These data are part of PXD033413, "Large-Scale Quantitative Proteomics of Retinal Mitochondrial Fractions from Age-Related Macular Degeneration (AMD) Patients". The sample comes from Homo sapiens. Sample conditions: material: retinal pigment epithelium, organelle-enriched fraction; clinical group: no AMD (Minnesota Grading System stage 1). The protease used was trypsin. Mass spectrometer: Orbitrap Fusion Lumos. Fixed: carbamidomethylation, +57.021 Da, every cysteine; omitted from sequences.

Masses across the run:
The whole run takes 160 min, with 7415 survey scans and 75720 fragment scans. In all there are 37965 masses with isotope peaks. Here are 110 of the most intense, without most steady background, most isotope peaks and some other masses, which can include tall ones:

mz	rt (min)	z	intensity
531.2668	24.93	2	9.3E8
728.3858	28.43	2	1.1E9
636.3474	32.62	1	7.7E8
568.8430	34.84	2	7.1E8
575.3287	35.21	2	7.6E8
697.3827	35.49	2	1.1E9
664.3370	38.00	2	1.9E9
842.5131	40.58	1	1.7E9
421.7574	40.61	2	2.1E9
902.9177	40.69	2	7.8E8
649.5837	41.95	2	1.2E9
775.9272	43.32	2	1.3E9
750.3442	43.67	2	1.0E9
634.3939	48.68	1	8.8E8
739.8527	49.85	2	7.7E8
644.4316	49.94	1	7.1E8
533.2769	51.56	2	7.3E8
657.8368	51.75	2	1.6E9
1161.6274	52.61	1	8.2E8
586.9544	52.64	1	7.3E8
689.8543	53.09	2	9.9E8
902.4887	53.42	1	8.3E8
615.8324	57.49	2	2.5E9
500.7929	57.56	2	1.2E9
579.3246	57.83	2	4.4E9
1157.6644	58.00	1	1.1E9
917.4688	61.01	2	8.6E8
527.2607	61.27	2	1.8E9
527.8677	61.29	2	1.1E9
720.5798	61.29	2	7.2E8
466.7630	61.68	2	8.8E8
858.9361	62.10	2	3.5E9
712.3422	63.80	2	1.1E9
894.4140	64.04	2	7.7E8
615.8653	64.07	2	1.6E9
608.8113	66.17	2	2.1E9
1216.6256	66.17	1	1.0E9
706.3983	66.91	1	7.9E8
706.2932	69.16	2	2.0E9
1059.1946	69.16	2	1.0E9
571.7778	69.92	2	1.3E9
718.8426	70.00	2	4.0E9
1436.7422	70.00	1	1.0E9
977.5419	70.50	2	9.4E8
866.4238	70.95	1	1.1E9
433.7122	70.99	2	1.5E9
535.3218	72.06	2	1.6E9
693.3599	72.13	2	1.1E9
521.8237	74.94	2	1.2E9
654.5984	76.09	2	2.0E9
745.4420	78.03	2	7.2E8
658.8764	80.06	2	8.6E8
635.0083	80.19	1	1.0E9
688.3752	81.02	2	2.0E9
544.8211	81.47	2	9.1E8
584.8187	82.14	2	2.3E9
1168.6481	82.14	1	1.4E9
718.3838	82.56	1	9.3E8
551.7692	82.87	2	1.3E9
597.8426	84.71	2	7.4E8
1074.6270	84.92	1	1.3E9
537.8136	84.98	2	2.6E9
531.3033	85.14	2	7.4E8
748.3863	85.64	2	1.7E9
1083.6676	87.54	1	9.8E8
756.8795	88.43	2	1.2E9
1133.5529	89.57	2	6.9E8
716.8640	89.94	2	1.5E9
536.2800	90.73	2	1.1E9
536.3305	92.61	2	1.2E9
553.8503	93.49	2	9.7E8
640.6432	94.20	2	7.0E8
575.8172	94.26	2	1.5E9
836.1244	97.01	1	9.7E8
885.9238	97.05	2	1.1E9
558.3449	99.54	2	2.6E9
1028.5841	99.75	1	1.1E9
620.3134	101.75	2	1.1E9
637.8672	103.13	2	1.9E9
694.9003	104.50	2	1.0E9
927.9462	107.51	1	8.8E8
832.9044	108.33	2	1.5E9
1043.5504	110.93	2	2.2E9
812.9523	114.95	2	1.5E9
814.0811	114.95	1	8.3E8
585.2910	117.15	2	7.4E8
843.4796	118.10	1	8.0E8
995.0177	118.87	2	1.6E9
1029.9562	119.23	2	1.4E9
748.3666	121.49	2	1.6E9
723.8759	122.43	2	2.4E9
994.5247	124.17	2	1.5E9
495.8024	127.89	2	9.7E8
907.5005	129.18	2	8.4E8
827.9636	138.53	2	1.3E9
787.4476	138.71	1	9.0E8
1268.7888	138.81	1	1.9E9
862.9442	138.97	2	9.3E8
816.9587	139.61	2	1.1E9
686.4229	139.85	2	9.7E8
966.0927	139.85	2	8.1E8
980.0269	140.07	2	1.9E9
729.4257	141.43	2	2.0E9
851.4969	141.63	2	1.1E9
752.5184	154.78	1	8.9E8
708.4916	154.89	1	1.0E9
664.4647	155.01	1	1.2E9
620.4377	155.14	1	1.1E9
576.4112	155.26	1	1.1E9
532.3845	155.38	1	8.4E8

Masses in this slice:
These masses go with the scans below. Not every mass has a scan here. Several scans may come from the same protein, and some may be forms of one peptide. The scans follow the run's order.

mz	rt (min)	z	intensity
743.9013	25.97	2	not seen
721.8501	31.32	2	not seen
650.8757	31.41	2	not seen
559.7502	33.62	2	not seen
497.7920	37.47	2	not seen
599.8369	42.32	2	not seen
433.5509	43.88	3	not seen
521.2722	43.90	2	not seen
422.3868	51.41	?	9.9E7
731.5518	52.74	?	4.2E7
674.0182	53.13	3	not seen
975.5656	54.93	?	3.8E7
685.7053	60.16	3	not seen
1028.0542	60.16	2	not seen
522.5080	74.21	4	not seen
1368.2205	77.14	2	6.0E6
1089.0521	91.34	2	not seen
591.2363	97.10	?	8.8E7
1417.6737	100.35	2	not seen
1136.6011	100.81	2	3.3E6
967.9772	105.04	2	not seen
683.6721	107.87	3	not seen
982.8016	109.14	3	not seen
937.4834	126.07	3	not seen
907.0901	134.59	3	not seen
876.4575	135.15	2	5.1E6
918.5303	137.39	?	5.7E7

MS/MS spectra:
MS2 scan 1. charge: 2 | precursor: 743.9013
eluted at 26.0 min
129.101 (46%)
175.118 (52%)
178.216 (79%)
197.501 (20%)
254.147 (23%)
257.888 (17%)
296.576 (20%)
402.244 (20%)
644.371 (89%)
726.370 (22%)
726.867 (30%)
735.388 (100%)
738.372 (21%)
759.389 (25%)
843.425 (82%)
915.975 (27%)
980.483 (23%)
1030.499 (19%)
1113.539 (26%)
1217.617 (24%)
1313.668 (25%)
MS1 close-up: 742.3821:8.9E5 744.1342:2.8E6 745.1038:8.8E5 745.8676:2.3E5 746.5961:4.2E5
Assignment: LRSENKDIENLR (0.90)
Matched peaks:
175.118: y1
402.244: y3
644.371: y5
759.389: y6
1217.617: y10
843.425: b7
1113.539: y9-17
735.388: prec-17^2

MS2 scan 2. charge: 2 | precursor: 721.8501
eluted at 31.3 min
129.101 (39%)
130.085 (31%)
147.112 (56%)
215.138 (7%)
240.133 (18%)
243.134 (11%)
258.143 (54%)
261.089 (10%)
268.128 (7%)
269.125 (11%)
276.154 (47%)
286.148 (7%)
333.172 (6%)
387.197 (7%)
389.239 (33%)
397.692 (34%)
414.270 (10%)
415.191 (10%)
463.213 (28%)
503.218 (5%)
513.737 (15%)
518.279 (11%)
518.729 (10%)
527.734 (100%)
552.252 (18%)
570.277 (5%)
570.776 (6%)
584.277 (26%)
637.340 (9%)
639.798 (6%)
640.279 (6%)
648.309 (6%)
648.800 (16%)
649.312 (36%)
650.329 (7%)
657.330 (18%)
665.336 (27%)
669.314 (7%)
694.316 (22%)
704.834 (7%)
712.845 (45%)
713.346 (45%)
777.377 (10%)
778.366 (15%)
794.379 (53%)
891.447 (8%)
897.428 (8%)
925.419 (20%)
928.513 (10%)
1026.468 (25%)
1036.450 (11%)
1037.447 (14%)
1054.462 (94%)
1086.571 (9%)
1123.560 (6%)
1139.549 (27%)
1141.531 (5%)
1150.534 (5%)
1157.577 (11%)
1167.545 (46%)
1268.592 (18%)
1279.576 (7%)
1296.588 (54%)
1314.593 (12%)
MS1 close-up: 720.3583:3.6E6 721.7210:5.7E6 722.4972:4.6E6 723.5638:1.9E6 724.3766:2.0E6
Assignment: EREHLEMELEK (0.99)
Matched peaks:
147.112: y1
276.154: y2
389.239: y3
518.279: y4
778.366: y6
891.447: y7
657.330: y10^2
286.148: b2
415.191: b3
552.252: b4
665.336: b5
333.172: b5^2
794.379: b6
397.692: b6^2
925.419: b7
463.213: b7^2
1054.462: b8
527.734: b8^2
1167.545: b9
584.277: b9^2
1296.588: b10
648.800: b10^2
129.101: y1-18
130.085: y1-17
258.143: y2-18
570.277: y9-18^2
269.125: b2-17
648.309: b5-17
1036.450: b8-18
518.729: b8-18^2
639.798: b10-18^2
640.279: b10-17^2
387.197: a3
637.340: a5
897.428: a7
1026.468: a8
1139.549: a9
1268.592: a10
712.845: prec-18^2
215.138: internal LE-28
243.134: internal LE
261.089: internal EM
503.218: internal LEME
570.776: y9-18^2 iso1
713.346: prec-18^2 iso1
1037.447: b8-18 iso1

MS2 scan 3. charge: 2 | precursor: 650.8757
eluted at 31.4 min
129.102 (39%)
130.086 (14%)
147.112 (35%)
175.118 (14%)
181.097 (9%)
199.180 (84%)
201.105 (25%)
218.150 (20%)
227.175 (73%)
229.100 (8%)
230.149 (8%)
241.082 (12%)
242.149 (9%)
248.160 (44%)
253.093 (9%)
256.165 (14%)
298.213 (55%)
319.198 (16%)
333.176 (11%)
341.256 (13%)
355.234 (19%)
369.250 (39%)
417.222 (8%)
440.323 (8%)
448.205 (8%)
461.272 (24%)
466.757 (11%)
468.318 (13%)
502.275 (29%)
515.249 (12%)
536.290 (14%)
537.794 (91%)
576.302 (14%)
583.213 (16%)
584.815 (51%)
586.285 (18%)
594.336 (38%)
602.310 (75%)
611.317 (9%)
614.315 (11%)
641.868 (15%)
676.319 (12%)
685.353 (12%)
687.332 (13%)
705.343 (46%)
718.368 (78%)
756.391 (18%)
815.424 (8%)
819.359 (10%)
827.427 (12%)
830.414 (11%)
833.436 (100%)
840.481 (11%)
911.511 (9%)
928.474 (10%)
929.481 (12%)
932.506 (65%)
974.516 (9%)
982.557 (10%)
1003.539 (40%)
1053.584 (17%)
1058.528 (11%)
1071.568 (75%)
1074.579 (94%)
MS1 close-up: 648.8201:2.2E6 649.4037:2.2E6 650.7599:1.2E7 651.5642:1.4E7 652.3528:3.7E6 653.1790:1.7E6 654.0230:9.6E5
Assignment: LLAAVKEDAAATK (0.99)
Matched peaks:
147.112: y1
248.160: y2
319.198: y3
461.272: y5
576.302: y6
705.343: y7
833.436: y8
417.222: y8^2
932.506: y9
466.757: y9^2
1003.539: y10
502.275: y10^2
1074.579: y11
537.794: y11^2
594.336: y12^2
227.175: b2
298.213: b3
369.250: b4
468.318: b5
840.481: b8
982.557: b10
129.102: y1-18
130.086: y1-17
230.149: y2-18
687.332: y7-18
815.424: y8-18
199.180: a2
341.256: a4
440.323: a5
641.868: prec-18^2
242.149: internal AAV
256.165: internal LAA
355.234: internal LAAV
Probably co-isolated: MPPGEIKVDDAK (2+, m/z 650.33): y2 218.150, b2 229.100, y3 333.176, y4 448.205, y9 974.516, y10 1071.568

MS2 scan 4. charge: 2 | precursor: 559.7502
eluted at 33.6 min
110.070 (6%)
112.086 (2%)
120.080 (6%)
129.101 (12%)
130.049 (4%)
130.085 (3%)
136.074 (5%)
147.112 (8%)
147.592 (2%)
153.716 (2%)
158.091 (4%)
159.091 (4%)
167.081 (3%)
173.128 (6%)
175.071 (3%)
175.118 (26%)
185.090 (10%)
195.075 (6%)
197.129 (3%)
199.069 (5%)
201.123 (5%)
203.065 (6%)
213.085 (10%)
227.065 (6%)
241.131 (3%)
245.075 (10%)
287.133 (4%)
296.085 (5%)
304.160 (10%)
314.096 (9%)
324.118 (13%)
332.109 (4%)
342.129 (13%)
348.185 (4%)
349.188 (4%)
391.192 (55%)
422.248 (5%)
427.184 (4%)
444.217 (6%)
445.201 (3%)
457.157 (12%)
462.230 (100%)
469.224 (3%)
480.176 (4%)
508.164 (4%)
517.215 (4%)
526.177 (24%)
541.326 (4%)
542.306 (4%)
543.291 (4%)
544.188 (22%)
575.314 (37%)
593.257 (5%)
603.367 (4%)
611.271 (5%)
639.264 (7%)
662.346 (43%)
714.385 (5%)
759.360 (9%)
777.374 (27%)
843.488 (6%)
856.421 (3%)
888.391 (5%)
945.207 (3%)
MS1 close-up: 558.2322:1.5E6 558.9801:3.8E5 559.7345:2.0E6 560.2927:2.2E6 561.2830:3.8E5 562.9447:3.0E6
Assignment: [Gln->pyro-Glu]-QTEDSLASER (0.99)
Matched peaks:
175.118: y1
304.160: y2
391.192: y3
462.230: y4
575.314: y5
662.346: y6
777.374: y7
213.085: b2
342.129: b3
457.157: b4
544.188: b5
158.091: y1-17
287.133: y2-17
444.217: y4-18
445.201: y4-17
759.360: y7-18
195.075: b2-18
324.118: b3-18
526.177: b5-18
639.264: b6-18
185.090: a2
173.128: internal SL-28
175.071: internal DS-28
201.123: internal SL
203.065: internal DS
227.065: internal ED-18
245.075: internal ED
314.096: internal EDS-18
332.109: internal EDS
112.086: R-17 immonium

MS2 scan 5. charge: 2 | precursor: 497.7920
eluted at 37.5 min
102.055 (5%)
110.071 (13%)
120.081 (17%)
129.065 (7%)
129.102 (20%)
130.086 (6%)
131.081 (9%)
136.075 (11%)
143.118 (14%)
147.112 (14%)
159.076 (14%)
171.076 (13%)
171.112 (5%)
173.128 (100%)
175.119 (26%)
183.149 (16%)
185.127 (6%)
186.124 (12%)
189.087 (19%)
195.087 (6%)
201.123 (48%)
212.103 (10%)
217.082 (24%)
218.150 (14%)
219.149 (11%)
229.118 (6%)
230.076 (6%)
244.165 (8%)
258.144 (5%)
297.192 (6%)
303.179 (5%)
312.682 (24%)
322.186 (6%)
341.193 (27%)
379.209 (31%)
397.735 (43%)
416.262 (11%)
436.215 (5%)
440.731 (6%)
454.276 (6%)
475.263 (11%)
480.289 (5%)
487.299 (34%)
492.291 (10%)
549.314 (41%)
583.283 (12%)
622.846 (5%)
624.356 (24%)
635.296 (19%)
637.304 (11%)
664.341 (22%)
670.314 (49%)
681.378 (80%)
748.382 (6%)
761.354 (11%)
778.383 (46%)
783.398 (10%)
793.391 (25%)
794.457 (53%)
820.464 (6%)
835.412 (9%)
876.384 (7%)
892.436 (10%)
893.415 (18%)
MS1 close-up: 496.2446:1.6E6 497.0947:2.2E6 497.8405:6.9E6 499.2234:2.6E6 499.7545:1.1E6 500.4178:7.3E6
Assignment: SLLIQHQR (0.95)
Matched peaks:
175.119: y1
303.179: y2
681.378: y5
341.193: y5^2
794.457: y6
397.735: y6^2
454.276: y7^2
201.123: b2
820.464: b7
173.128: a2
379.209: internal IQH
492.291: internal LIQH
110.071: H immonium
Probably co-isolated: TGSICWAAK (2+, m/z 497.24): y1 147.112, b2 159.076, y2 218.150, y4 475.263, y5 635.296, y6 748.382, y7 835.412, y8 892.436

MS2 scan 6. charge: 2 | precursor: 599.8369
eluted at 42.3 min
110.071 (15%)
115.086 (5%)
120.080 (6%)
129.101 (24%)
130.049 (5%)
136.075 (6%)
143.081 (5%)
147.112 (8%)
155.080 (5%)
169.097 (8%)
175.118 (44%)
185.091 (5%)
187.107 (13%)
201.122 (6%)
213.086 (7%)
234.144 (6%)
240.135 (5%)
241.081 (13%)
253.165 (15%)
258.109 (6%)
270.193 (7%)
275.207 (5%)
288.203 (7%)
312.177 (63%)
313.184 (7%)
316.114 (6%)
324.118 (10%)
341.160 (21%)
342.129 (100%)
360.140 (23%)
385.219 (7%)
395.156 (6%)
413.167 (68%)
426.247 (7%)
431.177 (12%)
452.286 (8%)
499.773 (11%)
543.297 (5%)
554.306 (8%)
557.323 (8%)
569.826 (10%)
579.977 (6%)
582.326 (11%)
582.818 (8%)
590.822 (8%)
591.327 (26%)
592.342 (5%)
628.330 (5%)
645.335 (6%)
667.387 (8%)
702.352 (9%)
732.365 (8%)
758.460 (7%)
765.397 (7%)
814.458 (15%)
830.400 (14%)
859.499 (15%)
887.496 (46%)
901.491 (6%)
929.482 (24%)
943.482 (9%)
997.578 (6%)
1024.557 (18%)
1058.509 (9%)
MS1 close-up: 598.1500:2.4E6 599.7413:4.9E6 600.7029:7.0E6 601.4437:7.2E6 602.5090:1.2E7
Assignment: LRDFLLEHR (0.99)
Matched peaks:
175.118: y1
312.177: y2
554.306: y4
667.387: y5
814.458: y6
929.482: y7
543.297: y8^2
270.193: b2
385.219: b3
758.460: b6
887.496: b7
1024.557: b8
253.165: b2-17
859.499: a7
591.327: prec-17^2
110.071: H immonium
120.080: F immonium

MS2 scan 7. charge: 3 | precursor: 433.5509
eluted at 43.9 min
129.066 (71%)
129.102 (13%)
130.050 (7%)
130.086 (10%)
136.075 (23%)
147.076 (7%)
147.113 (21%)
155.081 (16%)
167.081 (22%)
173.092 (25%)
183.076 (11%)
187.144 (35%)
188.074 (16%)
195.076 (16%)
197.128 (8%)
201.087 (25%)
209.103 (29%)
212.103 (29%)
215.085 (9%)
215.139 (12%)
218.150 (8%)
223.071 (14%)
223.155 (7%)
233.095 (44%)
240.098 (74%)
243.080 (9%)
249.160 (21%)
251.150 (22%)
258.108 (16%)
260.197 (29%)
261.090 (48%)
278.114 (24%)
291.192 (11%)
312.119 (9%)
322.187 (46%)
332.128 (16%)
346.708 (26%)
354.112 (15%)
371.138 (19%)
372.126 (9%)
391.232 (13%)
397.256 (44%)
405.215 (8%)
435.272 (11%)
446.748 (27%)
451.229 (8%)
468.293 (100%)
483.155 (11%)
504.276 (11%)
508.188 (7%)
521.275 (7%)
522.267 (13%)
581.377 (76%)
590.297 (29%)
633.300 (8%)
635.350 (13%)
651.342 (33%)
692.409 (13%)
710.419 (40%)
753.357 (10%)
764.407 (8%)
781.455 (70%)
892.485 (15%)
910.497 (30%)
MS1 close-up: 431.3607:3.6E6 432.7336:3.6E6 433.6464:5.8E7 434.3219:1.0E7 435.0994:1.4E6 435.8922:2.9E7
Assignment: EQMEAEIAHLK (0.99)
Matched peaks:
147.113: y1
260.197: y2
397.256: y3
468.293: y4
581.377: y5
291.192: y5^2
710.419: y6
781.455: y7
391.232: y7^2
910.497: y8
521.275: y9^2
258.108: b2
129.102: y1-18
130.086: y1-17
692.409: y6-18
346.708: y6-18^2
892.485: y8-18
446.748: y8-18^2
240.098: b2-18
371.138: b3-18
372.126: b3-17
173.092: internal EA-28
183.076: internal EA-18
201.087: internal EA
209.103: internal AH
223.155: internal HL-28
233.095: internal ME-28
243.080: internal ME-18
251.150: internal HL
261.090: internal ME
322.187: internal IAH
332.128: internal MEA
435.272: internal IAHL
451.229: internal EIAH

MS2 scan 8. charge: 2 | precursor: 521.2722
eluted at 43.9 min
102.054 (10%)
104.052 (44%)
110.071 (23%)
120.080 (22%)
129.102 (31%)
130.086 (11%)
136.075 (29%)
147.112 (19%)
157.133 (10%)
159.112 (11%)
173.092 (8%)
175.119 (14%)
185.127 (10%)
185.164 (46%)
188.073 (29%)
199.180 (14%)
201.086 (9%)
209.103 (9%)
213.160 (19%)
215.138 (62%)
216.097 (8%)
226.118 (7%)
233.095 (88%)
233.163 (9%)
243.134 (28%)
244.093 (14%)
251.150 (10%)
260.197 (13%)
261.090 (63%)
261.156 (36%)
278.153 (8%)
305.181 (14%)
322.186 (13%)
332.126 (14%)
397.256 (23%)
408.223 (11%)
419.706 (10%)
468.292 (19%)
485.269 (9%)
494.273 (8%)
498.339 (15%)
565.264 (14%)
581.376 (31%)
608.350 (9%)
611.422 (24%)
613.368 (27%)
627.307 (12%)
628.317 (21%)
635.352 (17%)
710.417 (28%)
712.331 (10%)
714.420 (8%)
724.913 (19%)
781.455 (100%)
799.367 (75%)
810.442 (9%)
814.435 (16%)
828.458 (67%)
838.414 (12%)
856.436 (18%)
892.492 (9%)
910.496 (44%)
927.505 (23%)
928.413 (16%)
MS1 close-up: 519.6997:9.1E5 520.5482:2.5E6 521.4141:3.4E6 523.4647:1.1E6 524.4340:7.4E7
Against scan 7, this peptide measures about 257.10 Da lighter. Recurring here: scan 7's y1, y2, y3, y4, y5, y6, y7 and y8.
Assignment: MEAEIAHLK (0.99)
Matched peaks:
147.112: y1
260.197: y2
397.256: y3
468.292: y4
581.376: y5
710.417: y6
781.455: y7
910.496: y8
261.090: b2
332.126: b3
129.102: y1-18
130.086: y1-17
892.492: y8-18
233.095: a2
322.186: internal IAH
102.054: E immonium
104.052: M immonium
110.071: H immonium

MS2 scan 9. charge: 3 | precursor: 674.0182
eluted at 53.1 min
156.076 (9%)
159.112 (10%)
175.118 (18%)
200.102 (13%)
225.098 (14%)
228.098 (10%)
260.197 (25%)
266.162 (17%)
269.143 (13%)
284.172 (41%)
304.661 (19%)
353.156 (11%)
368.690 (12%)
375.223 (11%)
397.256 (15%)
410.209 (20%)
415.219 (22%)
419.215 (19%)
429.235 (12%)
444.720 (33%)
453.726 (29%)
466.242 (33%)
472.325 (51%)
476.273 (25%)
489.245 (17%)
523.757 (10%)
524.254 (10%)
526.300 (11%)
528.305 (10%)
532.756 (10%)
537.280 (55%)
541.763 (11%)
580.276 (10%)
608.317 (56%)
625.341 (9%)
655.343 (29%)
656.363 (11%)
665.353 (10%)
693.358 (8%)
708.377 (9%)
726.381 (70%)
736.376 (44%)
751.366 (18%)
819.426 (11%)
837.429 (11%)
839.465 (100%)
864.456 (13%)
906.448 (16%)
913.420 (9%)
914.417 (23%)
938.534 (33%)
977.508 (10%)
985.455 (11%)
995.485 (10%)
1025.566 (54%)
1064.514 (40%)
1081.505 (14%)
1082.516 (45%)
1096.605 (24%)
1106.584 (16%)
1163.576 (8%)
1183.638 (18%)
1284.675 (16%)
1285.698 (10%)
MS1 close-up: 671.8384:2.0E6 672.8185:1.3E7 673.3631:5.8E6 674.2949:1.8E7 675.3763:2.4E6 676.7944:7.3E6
Assignment: HSQIAAQTSASVLAEELHK (0.99)
Matched peaks:
284.172: y2
397.256: y3
526.300: y4
655.343: y5
726.381: y6
839.465: y7
938.534: y8
1025.566: y9
1096.605: y10
1183.638: y11
1284.675: y12
225.098: b2
353.156: b3
466.242: b4
537.280: b5
269.143: b5^2
608.317: b6
304.661: b6^2
736.376: b7
368.690: b7^2
837.429: b8
419.215: b8^2
995.485: b10
1082.516: b11
541.763: b11^2
266.162: y2-18
410.209: b8-18^2
906.448: b9-18
453.726: b9-18^2
489.245: b10-18^2
1064.514: b11-18
532.756: b11-18^2
1163.576: b12-18
708.377: a7
200.102: internal AQ

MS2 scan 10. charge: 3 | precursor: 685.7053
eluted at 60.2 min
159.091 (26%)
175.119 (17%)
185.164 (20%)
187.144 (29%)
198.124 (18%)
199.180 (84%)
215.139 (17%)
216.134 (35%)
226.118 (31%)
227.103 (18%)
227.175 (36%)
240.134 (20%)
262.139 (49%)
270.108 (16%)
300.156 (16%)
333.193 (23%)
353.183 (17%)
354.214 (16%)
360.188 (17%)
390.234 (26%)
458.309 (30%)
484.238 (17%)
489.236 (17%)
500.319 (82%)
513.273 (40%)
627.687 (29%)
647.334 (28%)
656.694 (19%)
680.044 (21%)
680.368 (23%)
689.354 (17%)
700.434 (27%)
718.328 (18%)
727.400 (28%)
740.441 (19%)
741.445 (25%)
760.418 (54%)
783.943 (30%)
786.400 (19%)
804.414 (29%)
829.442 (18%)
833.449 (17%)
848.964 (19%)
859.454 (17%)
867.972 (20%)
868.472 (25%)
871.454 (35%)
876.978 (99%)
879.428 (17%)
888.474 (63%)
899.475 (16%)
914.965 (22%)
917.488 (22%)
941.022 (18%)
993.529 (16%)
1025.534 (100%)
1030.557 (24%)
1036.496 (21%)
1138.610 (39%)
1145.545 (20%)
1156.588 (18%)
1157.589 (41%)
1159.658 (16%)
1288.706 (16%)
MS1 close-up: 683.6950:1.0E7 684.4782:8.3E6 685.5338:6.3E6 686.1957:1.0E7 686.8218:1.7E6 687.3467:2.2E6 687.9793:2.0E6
Assignment: SSKGELTTLIHQLQEKDK (0.99)
Matched peaks:
262.139: y2
390.234: y3
647.334: y5
760.418: y6
888.474: y7
1025.534: y8
513.273: y8^2
1138.610: y9
727.400: y12^2
783.943: y13^2
876.978: y15^2
941.022: y16^2
627.687: y16^3
656.694: y17^3
360.188: b4
489.236: b5
804.414: b8
917.488: b9
833.449: b15^2
871.454: y7-17
867.972: y15-18^2
868.472: y15-17^2
786.400: b8-18
899.475: b9-18
187.144: internal LT-28
198.124: internal SK-18
199.180: internal LI-28
215.139: internal LT
216.134: internal SK
227.175: internal LI
300.156: internal GEL

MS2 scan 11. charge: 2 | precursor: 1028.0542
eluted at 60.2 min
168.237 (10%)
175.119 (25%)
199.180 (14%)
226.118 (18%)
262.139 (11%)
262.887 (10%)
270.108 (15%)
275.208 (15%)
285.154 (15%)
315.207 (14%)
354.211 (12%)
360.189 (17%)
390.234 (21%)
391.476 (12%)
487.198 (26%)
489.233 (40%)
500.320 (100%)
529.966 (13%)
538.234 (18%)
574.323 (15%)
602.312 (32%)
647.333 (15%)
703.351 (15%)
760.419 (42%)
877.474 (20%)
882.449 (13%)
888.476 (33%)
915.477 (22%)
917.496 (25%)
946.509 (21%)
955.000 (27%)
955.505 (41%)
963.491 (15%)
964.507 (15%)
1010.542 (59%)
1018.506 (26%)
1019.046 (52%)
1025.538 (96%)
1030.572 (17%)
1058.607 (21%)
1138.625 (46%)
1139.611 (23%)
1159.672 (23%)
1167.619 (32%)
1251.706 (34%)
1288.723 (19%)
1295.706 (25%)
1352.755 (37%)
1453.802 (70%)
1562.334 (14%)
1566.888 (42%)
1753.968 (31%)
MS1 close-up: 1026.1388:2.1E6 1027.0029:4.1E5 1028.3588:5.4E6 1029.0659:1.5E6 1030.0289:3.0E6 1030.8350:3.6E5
The same neutral mass as scan 10, at another charge and at about the same time. The peaks in common include that scan's b9, y2, y3, y5, y6, y7, y8 and y9.
Assignment: SSKGELTTLIHQLQEKDK (0.99)
Matched peaks:
262.139: y2
390.234: y3
647.333: y5
760.419: y6
888.476: y7
1025.538: y8
1138.625: y9
1251.706: y10
1352.755: y11
1453.802: y12
1566.888: y13
360.189: b4
489.233: b5
602.312: b6
703.351: b7
917.496: b9
1030.572: b10
1167.619: b11
1295.706: b12
955.000: b17^2
285.154: b3-18
946.509: b17-17^2
574.323: a6
1019.046: prec-18^2
955.505: b17^2 iso1

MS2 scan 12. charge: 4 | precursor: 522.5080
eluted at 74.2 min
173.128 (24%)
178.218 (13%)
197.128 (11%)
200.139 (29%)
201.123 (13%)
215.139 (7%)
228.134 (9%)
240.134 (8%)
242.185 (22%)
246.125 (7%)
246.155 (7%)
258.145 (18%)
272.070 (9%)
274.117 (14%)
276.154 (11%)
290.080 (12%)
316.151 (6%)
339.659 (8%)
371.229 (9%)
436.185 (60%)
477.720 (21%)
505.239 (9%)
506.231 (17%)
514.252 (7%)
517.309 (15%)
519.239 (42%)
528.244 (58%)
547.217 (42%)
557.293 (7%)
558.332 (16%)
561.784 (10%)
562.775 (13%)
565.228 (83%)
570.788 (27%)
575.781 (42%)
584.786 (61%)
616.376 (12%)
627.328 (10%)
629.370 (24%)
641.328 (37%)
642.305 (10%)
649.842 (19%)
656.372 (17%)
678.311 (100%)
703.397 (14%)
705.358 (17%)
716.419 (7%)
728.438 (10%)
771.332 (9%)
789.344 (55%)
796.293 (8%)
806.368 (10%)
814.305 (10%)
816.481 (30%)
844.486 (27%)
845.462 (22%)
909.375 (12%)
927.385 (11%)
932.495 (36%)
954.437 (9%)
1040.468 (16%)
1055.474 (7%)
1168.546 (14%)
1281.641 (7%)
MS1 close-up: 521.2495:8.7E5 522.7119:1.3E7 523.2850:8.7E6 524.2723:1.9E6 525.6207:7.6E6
Assignment: LKEADEMHTLLQLECEK (0.99)
Matched peaks:
276.154: y2
436.185: y3
565.228: y4
678.311: y5
339.659: y5^2
806.368: y6
242.185: b2
371.229: b3
557.293: b5
954.437: b8
477.720: b8^2
1055.474: b9
528.244: b9^2
584.786: b10^2
1281.641: b11
641.328: b11^2
705.358: b12^2
258.145: y2-18
547.217: y4-18
789.344: y6-17
519.239: b9-18^2
575.781: b10-18^2
197.128: internal TL-18
215.139: internal TL
272.070: internal EC-18
290.080: internal EC

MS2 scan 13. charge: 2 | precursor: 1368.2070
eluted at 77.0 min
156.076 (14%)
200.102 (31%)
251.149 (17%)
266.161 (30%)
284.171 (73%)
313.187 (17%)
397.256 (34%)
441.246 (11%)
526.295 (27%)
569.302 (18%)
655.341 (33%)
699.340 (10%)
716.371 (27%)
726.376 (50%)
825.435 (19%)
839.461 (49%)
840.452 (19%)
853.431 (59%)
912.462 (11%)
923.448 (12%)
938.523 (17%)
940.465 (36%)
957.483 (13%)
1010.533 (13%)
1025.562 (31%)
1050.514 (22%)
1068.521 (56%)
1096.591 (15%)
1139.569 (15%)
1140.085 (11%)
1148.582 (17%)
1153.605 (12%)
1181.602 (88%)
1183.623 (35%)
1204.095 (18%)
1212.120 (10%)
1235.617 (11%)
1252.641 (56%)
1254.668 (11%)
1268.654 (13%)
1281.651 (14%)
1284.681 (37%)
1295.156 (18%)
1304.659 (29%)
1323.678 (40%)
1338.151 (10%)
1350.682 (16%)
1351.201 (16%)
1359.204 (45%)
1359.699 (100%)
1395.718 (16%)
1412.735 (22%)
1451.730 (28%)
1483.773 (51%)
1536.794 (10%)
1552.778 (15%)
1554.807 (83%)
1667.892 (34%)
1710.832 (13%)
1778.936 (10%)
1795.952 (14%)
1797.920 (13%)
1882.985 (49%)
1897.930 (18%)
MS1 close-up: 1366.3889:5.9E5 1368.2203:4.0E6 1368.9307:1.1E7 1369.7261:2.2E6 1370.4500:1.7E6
Against scan 9, the neutral mass is about 715.37 Da heavier. Shared peaks include that scan's y5, y6, y7, y8, y9, y10, y11 and y12. Moved by the same mass: scan 9's b2 to 940.465 (b8 here), b3 to 1068.521 (b9 here), b4 to 1181.602 (b10 here), b5 to 1252.641 (b11 here), b6 to 1323.678 (b12 here).
Assignment: AQIQQFHSQIAAQTSASVLAEELHK (0.99)
Matched peaks:
284.171: y2
397.256: y3
526.295: y4
655.341: y5
726.376: y6
839.461: y7
938.523: y8
1025.562: y9
1096.591: y10
1183.623: y11
1284.681: y12
1412.735: y13
1483.773: y14
1554.807: y15
1667.892: y16
1795.952: y17
1882.985: y18
1010.533: y19^2
1212.120: y22^2
1268.654: y23^2
200.102: b2
313.187: b3
441.246: b4
569.302: b5
716.371: b6
853.431: b7
940.465: b8
1068.521: b9
1181.602: b10
1252.641: b11
1323.678: b12
1451.730: b13
1552.778: b14
1295.156: b24^2
266.161: y2-18
1395.718: y13-17
1536.794: y15-18
1778.936: y17-17
1139.569: y21-17^2
699.340: b6-17
1050.514: b9-18
1235.617: b11-17
825.435: a7
912.462: a8
1153.605: a10
1359.204: prec-18^2
1359.699: prec-17^2
251.149: internal LH

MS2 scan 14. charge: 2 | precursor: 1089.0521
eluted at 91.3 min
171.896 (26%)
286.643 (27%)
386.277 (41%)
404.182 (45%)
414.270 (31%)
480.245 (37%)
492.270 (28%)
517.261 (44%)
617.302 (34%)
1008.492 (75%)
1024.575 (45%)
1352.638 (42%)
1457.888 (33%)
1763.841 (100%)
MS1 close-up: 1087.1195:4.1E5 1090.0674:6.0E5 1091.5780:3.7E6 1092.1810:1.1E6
Assignment: KVSVPSNLSYGEWLHGFEK (0.60)
Matched peaks:
480.245: y4
617.302: y5
1352.638: y11
1763.841: y15
414.270: b4
386.277: a4

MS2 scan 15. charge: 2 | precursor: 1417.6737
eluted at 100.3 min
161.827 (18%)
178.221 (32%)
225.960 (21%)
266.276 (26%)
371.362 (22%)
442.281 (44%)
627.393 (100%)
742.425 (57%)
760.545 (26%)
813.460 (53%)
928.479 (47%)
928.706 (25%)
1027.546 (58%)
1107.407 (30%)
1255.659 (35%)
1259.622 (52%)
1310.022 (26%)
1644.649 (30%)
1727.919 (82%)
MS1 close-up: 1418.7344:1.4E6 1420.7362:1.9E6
Assignment: GSGDPSSSSSSGNPLVYLDVDAN[Deamidated]GKPLGR (0.90)
Matched peaks:
442.281: y4
627.393: y6
742.425: y7
813.460: y8
928.479: y9
1027.546: y10
1255.659: y12
1727.919: y16
1259.622: y25^2
1107.407: b13

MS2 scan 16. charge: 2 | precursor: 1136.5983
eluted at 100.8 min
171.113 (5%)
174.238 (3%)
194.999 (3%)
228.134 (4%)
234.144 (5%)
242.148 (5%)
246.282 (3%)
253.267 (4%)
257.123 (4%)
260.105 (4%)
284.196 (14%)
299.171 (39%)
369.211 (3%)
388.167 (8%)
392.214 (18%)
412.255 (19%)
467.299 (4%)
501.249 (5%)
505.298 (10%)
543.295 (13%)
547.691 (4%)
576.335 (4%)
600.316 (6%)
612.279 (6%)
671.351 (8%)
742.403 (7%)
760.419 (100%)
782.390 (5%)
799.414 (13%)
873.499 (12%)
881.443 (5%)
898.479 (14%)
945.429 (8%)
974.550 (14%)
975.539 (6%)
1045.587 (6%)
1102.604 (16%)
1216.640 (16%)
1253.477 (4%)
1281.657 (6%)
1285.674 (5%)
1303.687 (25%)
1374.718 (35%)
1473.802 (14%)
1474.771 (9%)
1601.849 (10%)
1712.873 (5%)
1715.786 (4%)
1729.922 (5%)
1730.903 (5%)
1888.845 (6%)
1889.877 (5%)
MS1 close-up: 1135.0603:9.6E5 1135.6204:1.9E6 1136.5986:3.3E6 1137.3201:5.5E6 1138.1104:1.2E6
Assignment: AVQLMQQVASNGATLPSALSASK (0.99)
Matched peaks:
234.144: y2
392.214: y4
505.298: y5
576.335: y6
760.419: y8
873.499: y9
974.550: y10
1045.587: y11
1102.604: y12
1216.640: y13
1303.687: y14
1374.718: y15
1473.802: y16
1601.849: y17
1729.922: y18
171.113: b2
299.171: b3
412.255: b4
543.295: b5
671.351: b6
799.414: b7
898.479: b8
742.403: y8-18
600.316: y13-17^2
1285.674: y14-18
1712.873: y18-17
782.390: b7-17
881.443: b8-17
228.134: internal VQ
242.148: internal QL
257.123: internal QQ
260.105: internal MQ
369.211: internal LPSA
388.167: internal MQQ
501.249: internal QLMQ

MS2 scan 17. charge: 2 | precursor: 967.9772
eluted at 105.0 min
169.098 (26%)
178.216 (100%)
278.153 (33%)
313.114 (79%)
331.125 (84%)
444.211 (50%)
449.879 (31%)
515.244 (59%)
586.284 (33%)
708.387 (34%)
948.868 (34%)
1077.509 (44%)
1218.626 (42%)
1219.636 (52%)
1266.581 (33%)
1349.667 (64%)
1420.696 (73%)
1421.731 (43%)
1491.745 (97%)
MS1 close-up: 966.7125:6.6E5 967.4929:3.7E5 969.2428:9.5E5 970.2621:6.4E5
Assignment: [Formyl]-SGTGIAAMSVMRPEQIMK (0.35)
Matched peaks:
278.153: y2
1218.626: y10
1349.667: y11
1420.696: y12
1491.745: y13
331.125: b4
444.211: b5
515.244: b6
586.284: b7
313.114: b4-18
1219.636: y10 iso1

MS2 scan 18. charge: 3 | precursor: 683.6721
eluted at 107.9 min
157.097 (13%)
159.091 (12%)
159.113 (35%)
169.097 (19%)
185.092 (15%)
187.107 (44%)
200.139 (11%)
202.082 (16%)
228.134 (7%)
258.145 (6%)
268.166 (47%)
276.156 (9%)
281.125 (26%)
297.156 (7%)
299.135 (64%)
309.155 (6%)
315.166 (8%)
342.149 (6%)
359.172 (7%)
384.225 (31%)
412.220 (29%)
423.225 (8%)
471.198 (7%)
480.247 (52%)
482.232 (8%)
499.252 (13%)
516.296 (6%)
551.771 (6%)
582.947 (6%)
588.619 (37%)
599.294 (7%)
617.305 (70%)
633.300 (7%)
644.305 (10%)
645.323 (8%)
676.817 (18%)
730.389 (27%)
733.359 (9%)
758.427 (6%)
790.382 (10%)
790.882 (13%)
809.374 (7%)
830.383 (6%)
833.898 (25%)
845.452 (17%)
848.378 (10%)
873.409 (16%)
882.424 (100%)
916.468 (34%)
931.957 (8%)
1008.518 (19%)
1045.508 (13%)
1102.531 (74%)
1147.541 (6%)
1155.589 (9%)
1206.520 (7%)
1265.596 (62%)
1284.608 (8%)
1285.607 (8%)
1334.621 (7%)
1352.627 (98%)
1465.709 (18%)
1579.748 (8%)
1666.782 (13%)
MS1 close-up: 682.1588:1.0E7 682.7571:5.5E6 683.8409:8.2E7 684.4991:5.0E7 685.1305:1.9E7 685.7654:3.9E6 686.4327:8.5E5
Assignment: VSVPSNLSYGEWLHGFEK (0.99)
Matched peaks:
276.156: y2
423.225: y3
480.247: y4
617.305: y5
309.155: y5^2
730.389: y6
916.468: y7
1045.508: y8
1102.531: y9
551.771: y9^2
1265.596: y10
633.300: y10^2
1352.627: y11
676.817: y11^2
1465.709: y12
733.359: y12^2
1579.748: y13
790.382: y13^2
1666.782: y14
833.898: y14^2
882.424: y15^2
588.619: y15^3
931.957: y16^2
187.107: b2
258.145: y2-18
599.294: y5-18
1334.621: y11-18
169.097: b2-18
268.166: b3-18
159.113: a2
157.097: internal PS-28
185.092: internal PS
200.139: internal NL-28
202.082: internal SN
228.134: internal NL
281.125: internal PSN-18
297.156: internal SNL-18
299.135: internal PSN
315.166: internal SNL
412.220: internal PSNL
471.198: internal HGFE
499.252: internal PSNLS
159.091: W immonium
790.882: y13^2 iso1
Probably co-isolated: NPFYSLEMPIR (2+, m/z 683.84): b3 359.172, y4 516.296, y6 758.427, y7 845.452, y8 1008.518, y9 1155.589

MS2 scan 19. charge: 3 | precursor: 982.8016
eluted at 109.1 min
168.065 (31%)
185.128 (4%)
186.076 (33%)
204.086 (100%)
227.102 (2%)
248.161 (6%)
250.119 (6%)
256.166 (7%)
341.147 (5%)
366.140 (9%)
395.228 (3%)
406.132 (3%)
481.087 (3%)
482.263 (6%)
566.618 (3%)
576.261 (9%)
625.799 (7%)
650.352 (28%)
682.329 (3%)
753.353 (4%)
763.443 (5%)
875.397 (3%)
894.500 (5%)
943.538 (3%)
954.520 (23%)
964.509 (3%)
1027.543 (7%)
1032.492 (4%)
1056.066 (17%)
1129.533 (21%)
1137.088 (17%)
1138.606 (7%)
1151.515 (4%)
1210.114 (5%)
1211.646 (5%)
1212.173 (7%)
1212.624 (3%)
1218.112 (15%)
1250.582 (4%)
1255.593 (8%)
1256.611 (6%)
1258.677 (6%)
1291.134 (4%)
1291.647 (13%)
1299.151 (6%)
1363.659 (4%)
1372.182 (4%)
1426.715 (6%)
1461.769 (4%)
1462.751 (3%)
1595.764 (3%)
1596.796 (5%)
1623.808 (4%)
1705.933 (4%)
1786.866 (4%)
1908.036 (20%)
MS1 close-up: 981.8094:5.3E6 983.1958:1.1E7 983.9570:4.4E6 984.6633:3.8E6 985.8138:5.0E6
Assignment: ARLN[Glycan:HexNAc3Hex3Fuc1]WTSLLPASFTK (0.90)
Matched peaks:
248.161: y2
395.228: y3
482.263: y4
650.352: y6
763.443: y7
168.065: ox HexNAc-2H2O
186.076: ox HexNAc-H2O
204.086: ox HexNAc
366.140: ox HexHexNAc
954.520: Y1^2
1027.543: Y1+Fuc^2
1056.066: Y2^2
1137.088: Y3^2
1218.112: Y4^2
1299.151: Y5^2
1908.036: Y1

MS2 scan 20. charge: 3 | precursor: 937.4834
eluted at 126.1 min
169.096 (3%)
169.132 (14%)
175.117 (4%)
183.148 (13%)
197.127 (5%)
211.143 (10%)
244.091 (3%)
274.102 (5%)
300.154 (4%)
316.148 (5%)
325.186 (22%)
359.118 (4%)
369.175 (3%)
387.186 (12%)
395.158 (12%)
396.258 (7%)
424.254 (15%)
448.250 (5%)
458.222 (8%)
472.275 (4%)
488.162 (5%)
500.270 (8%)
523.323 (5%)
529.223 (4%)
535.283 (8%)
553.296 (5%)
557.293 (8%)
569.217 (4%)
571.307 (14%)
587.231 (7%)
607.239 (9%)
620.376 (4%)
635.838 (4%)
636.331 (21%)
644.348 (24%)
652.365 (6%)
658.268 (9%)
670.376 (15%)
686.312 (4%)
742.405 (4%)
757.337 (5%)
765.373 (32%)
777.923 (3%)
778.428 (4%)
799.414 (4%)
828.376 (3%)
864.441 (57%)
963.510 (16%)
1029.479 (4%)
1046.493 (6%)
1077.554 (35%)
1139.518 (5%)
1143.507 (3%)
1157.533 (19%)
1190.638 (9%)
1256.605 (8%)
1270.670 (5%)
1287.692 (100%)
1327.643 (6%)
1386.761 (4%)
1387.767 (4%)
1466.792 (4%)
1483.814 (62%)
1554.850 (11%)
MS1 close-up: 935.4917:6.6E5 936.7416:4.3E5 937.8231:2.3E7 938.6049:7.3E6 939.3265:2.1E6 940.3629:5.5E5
Assignment: LSDALAVEDDQVAPVPLNVVETSSSVR (0.99)
Matched peaks:
175.117: y1
448.250: y4
535.283: y5
636.331: y6
765.373: y7
864.441: y8
963.510: y9
1077.554: y10
1190.638: y11
1287.692: y12
644.348: y12^2
1386.761: y13
1483.814: y14
742.405: y14^2
1554.850: y15
777.923: y15^2
316.148: b3
387.186: b4
500.270: b5
571.307: b6
670.376: b7
799.414: b8
1029.479: b10
1157.533: b11
1256.605: b12
1327.643: b13
1270.670: y12-17
635.838: y12-17^2
1466.792: y14-17
369.175: b4-18
553.296: b6-18
652.365: b7-18
1139.518: b11-18
472.275: a5
169.096: internal AP
169.132: internal PV-28
183.148: internal PL-28
197.127: internal PV
211.143: internal PL
244.091: internal DQ
274.102: internal SDA
300.154: internal DAL
325.186: internal PLN
359.118: internal DDQ
424.254: internal VPLN
488.162: internal EDDQ
523.323: internal PLNVV
620.376: internal PVPLNV
778.428: y15^2 iso1
1387.767: y13 iso1

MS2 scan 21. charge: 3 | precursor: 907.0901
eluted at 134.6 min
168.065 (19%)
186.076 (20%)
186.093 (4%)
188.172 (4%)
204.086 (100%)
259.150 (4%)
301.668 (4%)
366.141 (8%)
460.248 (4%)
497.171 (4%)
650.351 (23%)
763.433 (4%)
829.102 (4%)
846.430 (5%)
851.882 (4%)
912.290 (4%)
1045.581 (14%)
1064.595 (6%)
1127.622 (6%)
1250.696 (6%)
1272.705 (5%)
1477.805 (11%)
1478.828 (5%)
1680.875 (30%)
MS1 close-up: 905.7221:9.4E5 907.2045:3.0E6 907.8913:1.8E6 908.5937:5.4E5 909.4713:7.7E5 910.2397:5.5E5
Assignment: LNWTSLLPASFTK with an N-glycan of about 1241 Da, composition not settled (0.90)
Matched peaks:
650.351: y6
763.433: y7
1064.595: y10
1250.696: y11
168.065: ox HexNAc-2H2O
186.076: ox HexNAc-H2O
204.086: ox HexNAc
366.141: ox HexHexNAc
1477.805: Y0
1680.875: Y1

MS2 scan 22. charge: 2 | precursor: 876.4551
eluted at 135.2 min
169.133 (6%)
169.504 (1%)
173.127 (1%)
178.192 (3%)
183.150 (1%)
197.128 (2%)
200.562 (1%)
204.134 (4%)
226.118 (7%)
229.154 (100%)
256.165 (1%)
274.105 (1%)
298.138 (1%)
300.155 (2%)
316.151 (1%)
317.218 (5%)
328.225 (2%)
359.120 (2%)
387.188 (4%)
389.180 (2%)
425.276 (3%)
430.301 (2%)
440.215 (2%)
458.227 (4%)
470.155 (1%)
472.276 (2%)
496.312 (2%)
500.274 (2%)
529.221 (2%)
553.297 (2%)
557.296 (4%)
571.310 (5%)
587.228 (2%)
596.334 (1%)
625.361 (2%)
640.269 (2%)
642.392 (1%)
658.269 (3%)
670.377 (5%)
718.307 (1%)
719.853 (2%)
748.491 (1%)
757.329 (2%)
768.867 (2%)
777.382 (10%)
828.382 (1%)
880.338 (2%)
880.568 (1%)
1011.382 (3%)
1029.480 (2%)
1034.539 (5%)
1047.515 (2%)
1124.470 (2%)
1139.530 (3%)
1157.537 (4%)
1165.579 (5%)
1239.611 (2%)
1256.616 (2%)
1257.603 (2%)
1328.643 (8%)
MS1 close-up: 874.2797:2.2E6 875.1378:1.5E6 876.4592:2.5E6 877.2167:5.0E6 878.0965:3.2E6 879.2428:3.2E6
Compared with scan 20, the neutral mass is about 1058.53 Da lighter. Shared peaks include scan 20's b3, b4, b5, b6, b7, b10, b11 and b12. Shifted by that mass: that scan's y12 to 229.154 (y2 here), y13 to 328.225 (y3 here), y14 to 425.276 (y4 here), y15 to 496.312 (y5 here).
Assignment: LSDALAVEDDQVAPVPL (0.99)
Matched peaks:
229.154: y2
328.225: y3
425.276: y4
496.312: y5
316.151: b3
387.188: b4
500.274: b5
571.310: b6
670.377: b7
1029.480: b10
1157.537: b11
1256.616: b12
298.138: b3-18
553.297: b6-18
1139.530: b11-18
173.127: a2
472.276: a5
169.133: internal PV-28
197.128: internal PV
256.165: internal ALA
274.105: internal SDA
300.155: internal DAL
359.120: internal DDQ

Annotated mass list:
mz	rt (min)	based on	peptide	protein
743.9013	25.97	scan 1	LRSENKDIENLR	KTN1
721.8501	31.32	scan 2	EREHLEMELEK	KTN1
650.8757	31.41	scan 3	LLAAVKEDAAATK	KTN1
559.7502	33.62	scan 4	[Gln->pyro-Glu]-QTEDSLASER	KTN1
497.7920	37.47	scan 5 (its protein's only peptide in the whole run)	SLLIQHQR	ZNF624 (rests on one peptide)
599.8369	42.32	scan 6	LRDFLLEHR	STX18
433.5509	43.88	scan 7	EQMEAEIAHLK	KTN1
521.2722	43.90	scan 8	MEAEIAHLK	KTN1
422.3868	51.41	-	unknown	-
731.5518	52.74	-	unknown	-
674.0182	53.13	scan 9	HSQIAAQTSASVLAEELHK	KTN1
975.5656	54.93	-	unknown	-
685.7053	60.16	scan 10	SSKGELTTLIHQLQEKDK	KTN1
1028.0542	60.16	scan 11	SSKGELTTLIHQLQEKDK	KTN1
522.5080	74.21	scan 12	LKEADEMHTLLQLECEK	KTN1
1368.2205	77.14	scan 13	AQIQQFHSQIAAQTSASVLAEELHK	KTN1
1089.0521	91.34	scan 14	KVSVPSNLSYGEWLHGFEK (uncertain)	KTN1, if the peptide is right
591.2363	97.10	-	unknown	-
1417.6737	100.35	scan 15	GSGDPSSSSSSGNPLVYLDVDAN[Deamidated]GKPLGR	PPIF
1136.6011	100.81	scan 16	AVQLMQQVASNGATLPSALSASK	BAIAP2
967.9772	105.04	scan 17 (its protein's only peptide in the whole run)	[Formyl]-SGTGIAAMSVMRPEQIMK (only a guess)	ATP6V0C, if the peptide is right (rests on one peptide)
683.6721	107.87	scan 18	VSVPSNLSYGEWLHGFEK	KTN1
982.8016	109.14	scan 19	ARLN[Glycan:HexNAc3Hex3Fuc1]WTSLLPASFTK	NCEH1
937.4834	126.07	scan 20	LSDALAVEDDQVAPVPLNVVETSSSVR	KTN1
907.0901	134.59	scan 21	LNWTSLLPASFTK with an N-glycan of about 1241 Da, composition not settled	NCEH1
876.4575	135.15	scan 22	LSDALAVEDDQVAPVPL	KTN1
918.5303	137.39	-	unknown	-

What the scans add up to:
- Scans 1, 2, 3, 4, 7, 8, 9, 10, 11, 12, 13, 18, 20 and 22: 13 peptides of Kinectin (KTN1, Q86UP2). These scans cover residues 86-112, 322-352, 413-423, 583-607, 618-627, 1083-1100, 1122-1138, 1192-1203 and 1205-1215 of its 1357 residues. Scan 14 may belong here too.
- Scans 19 and 21: 2 peptides of Neutral cholesterol ester hydrolase 1 (NCEH1, Q6PIU2). These scans cover residues 284-298 of its 408 residues.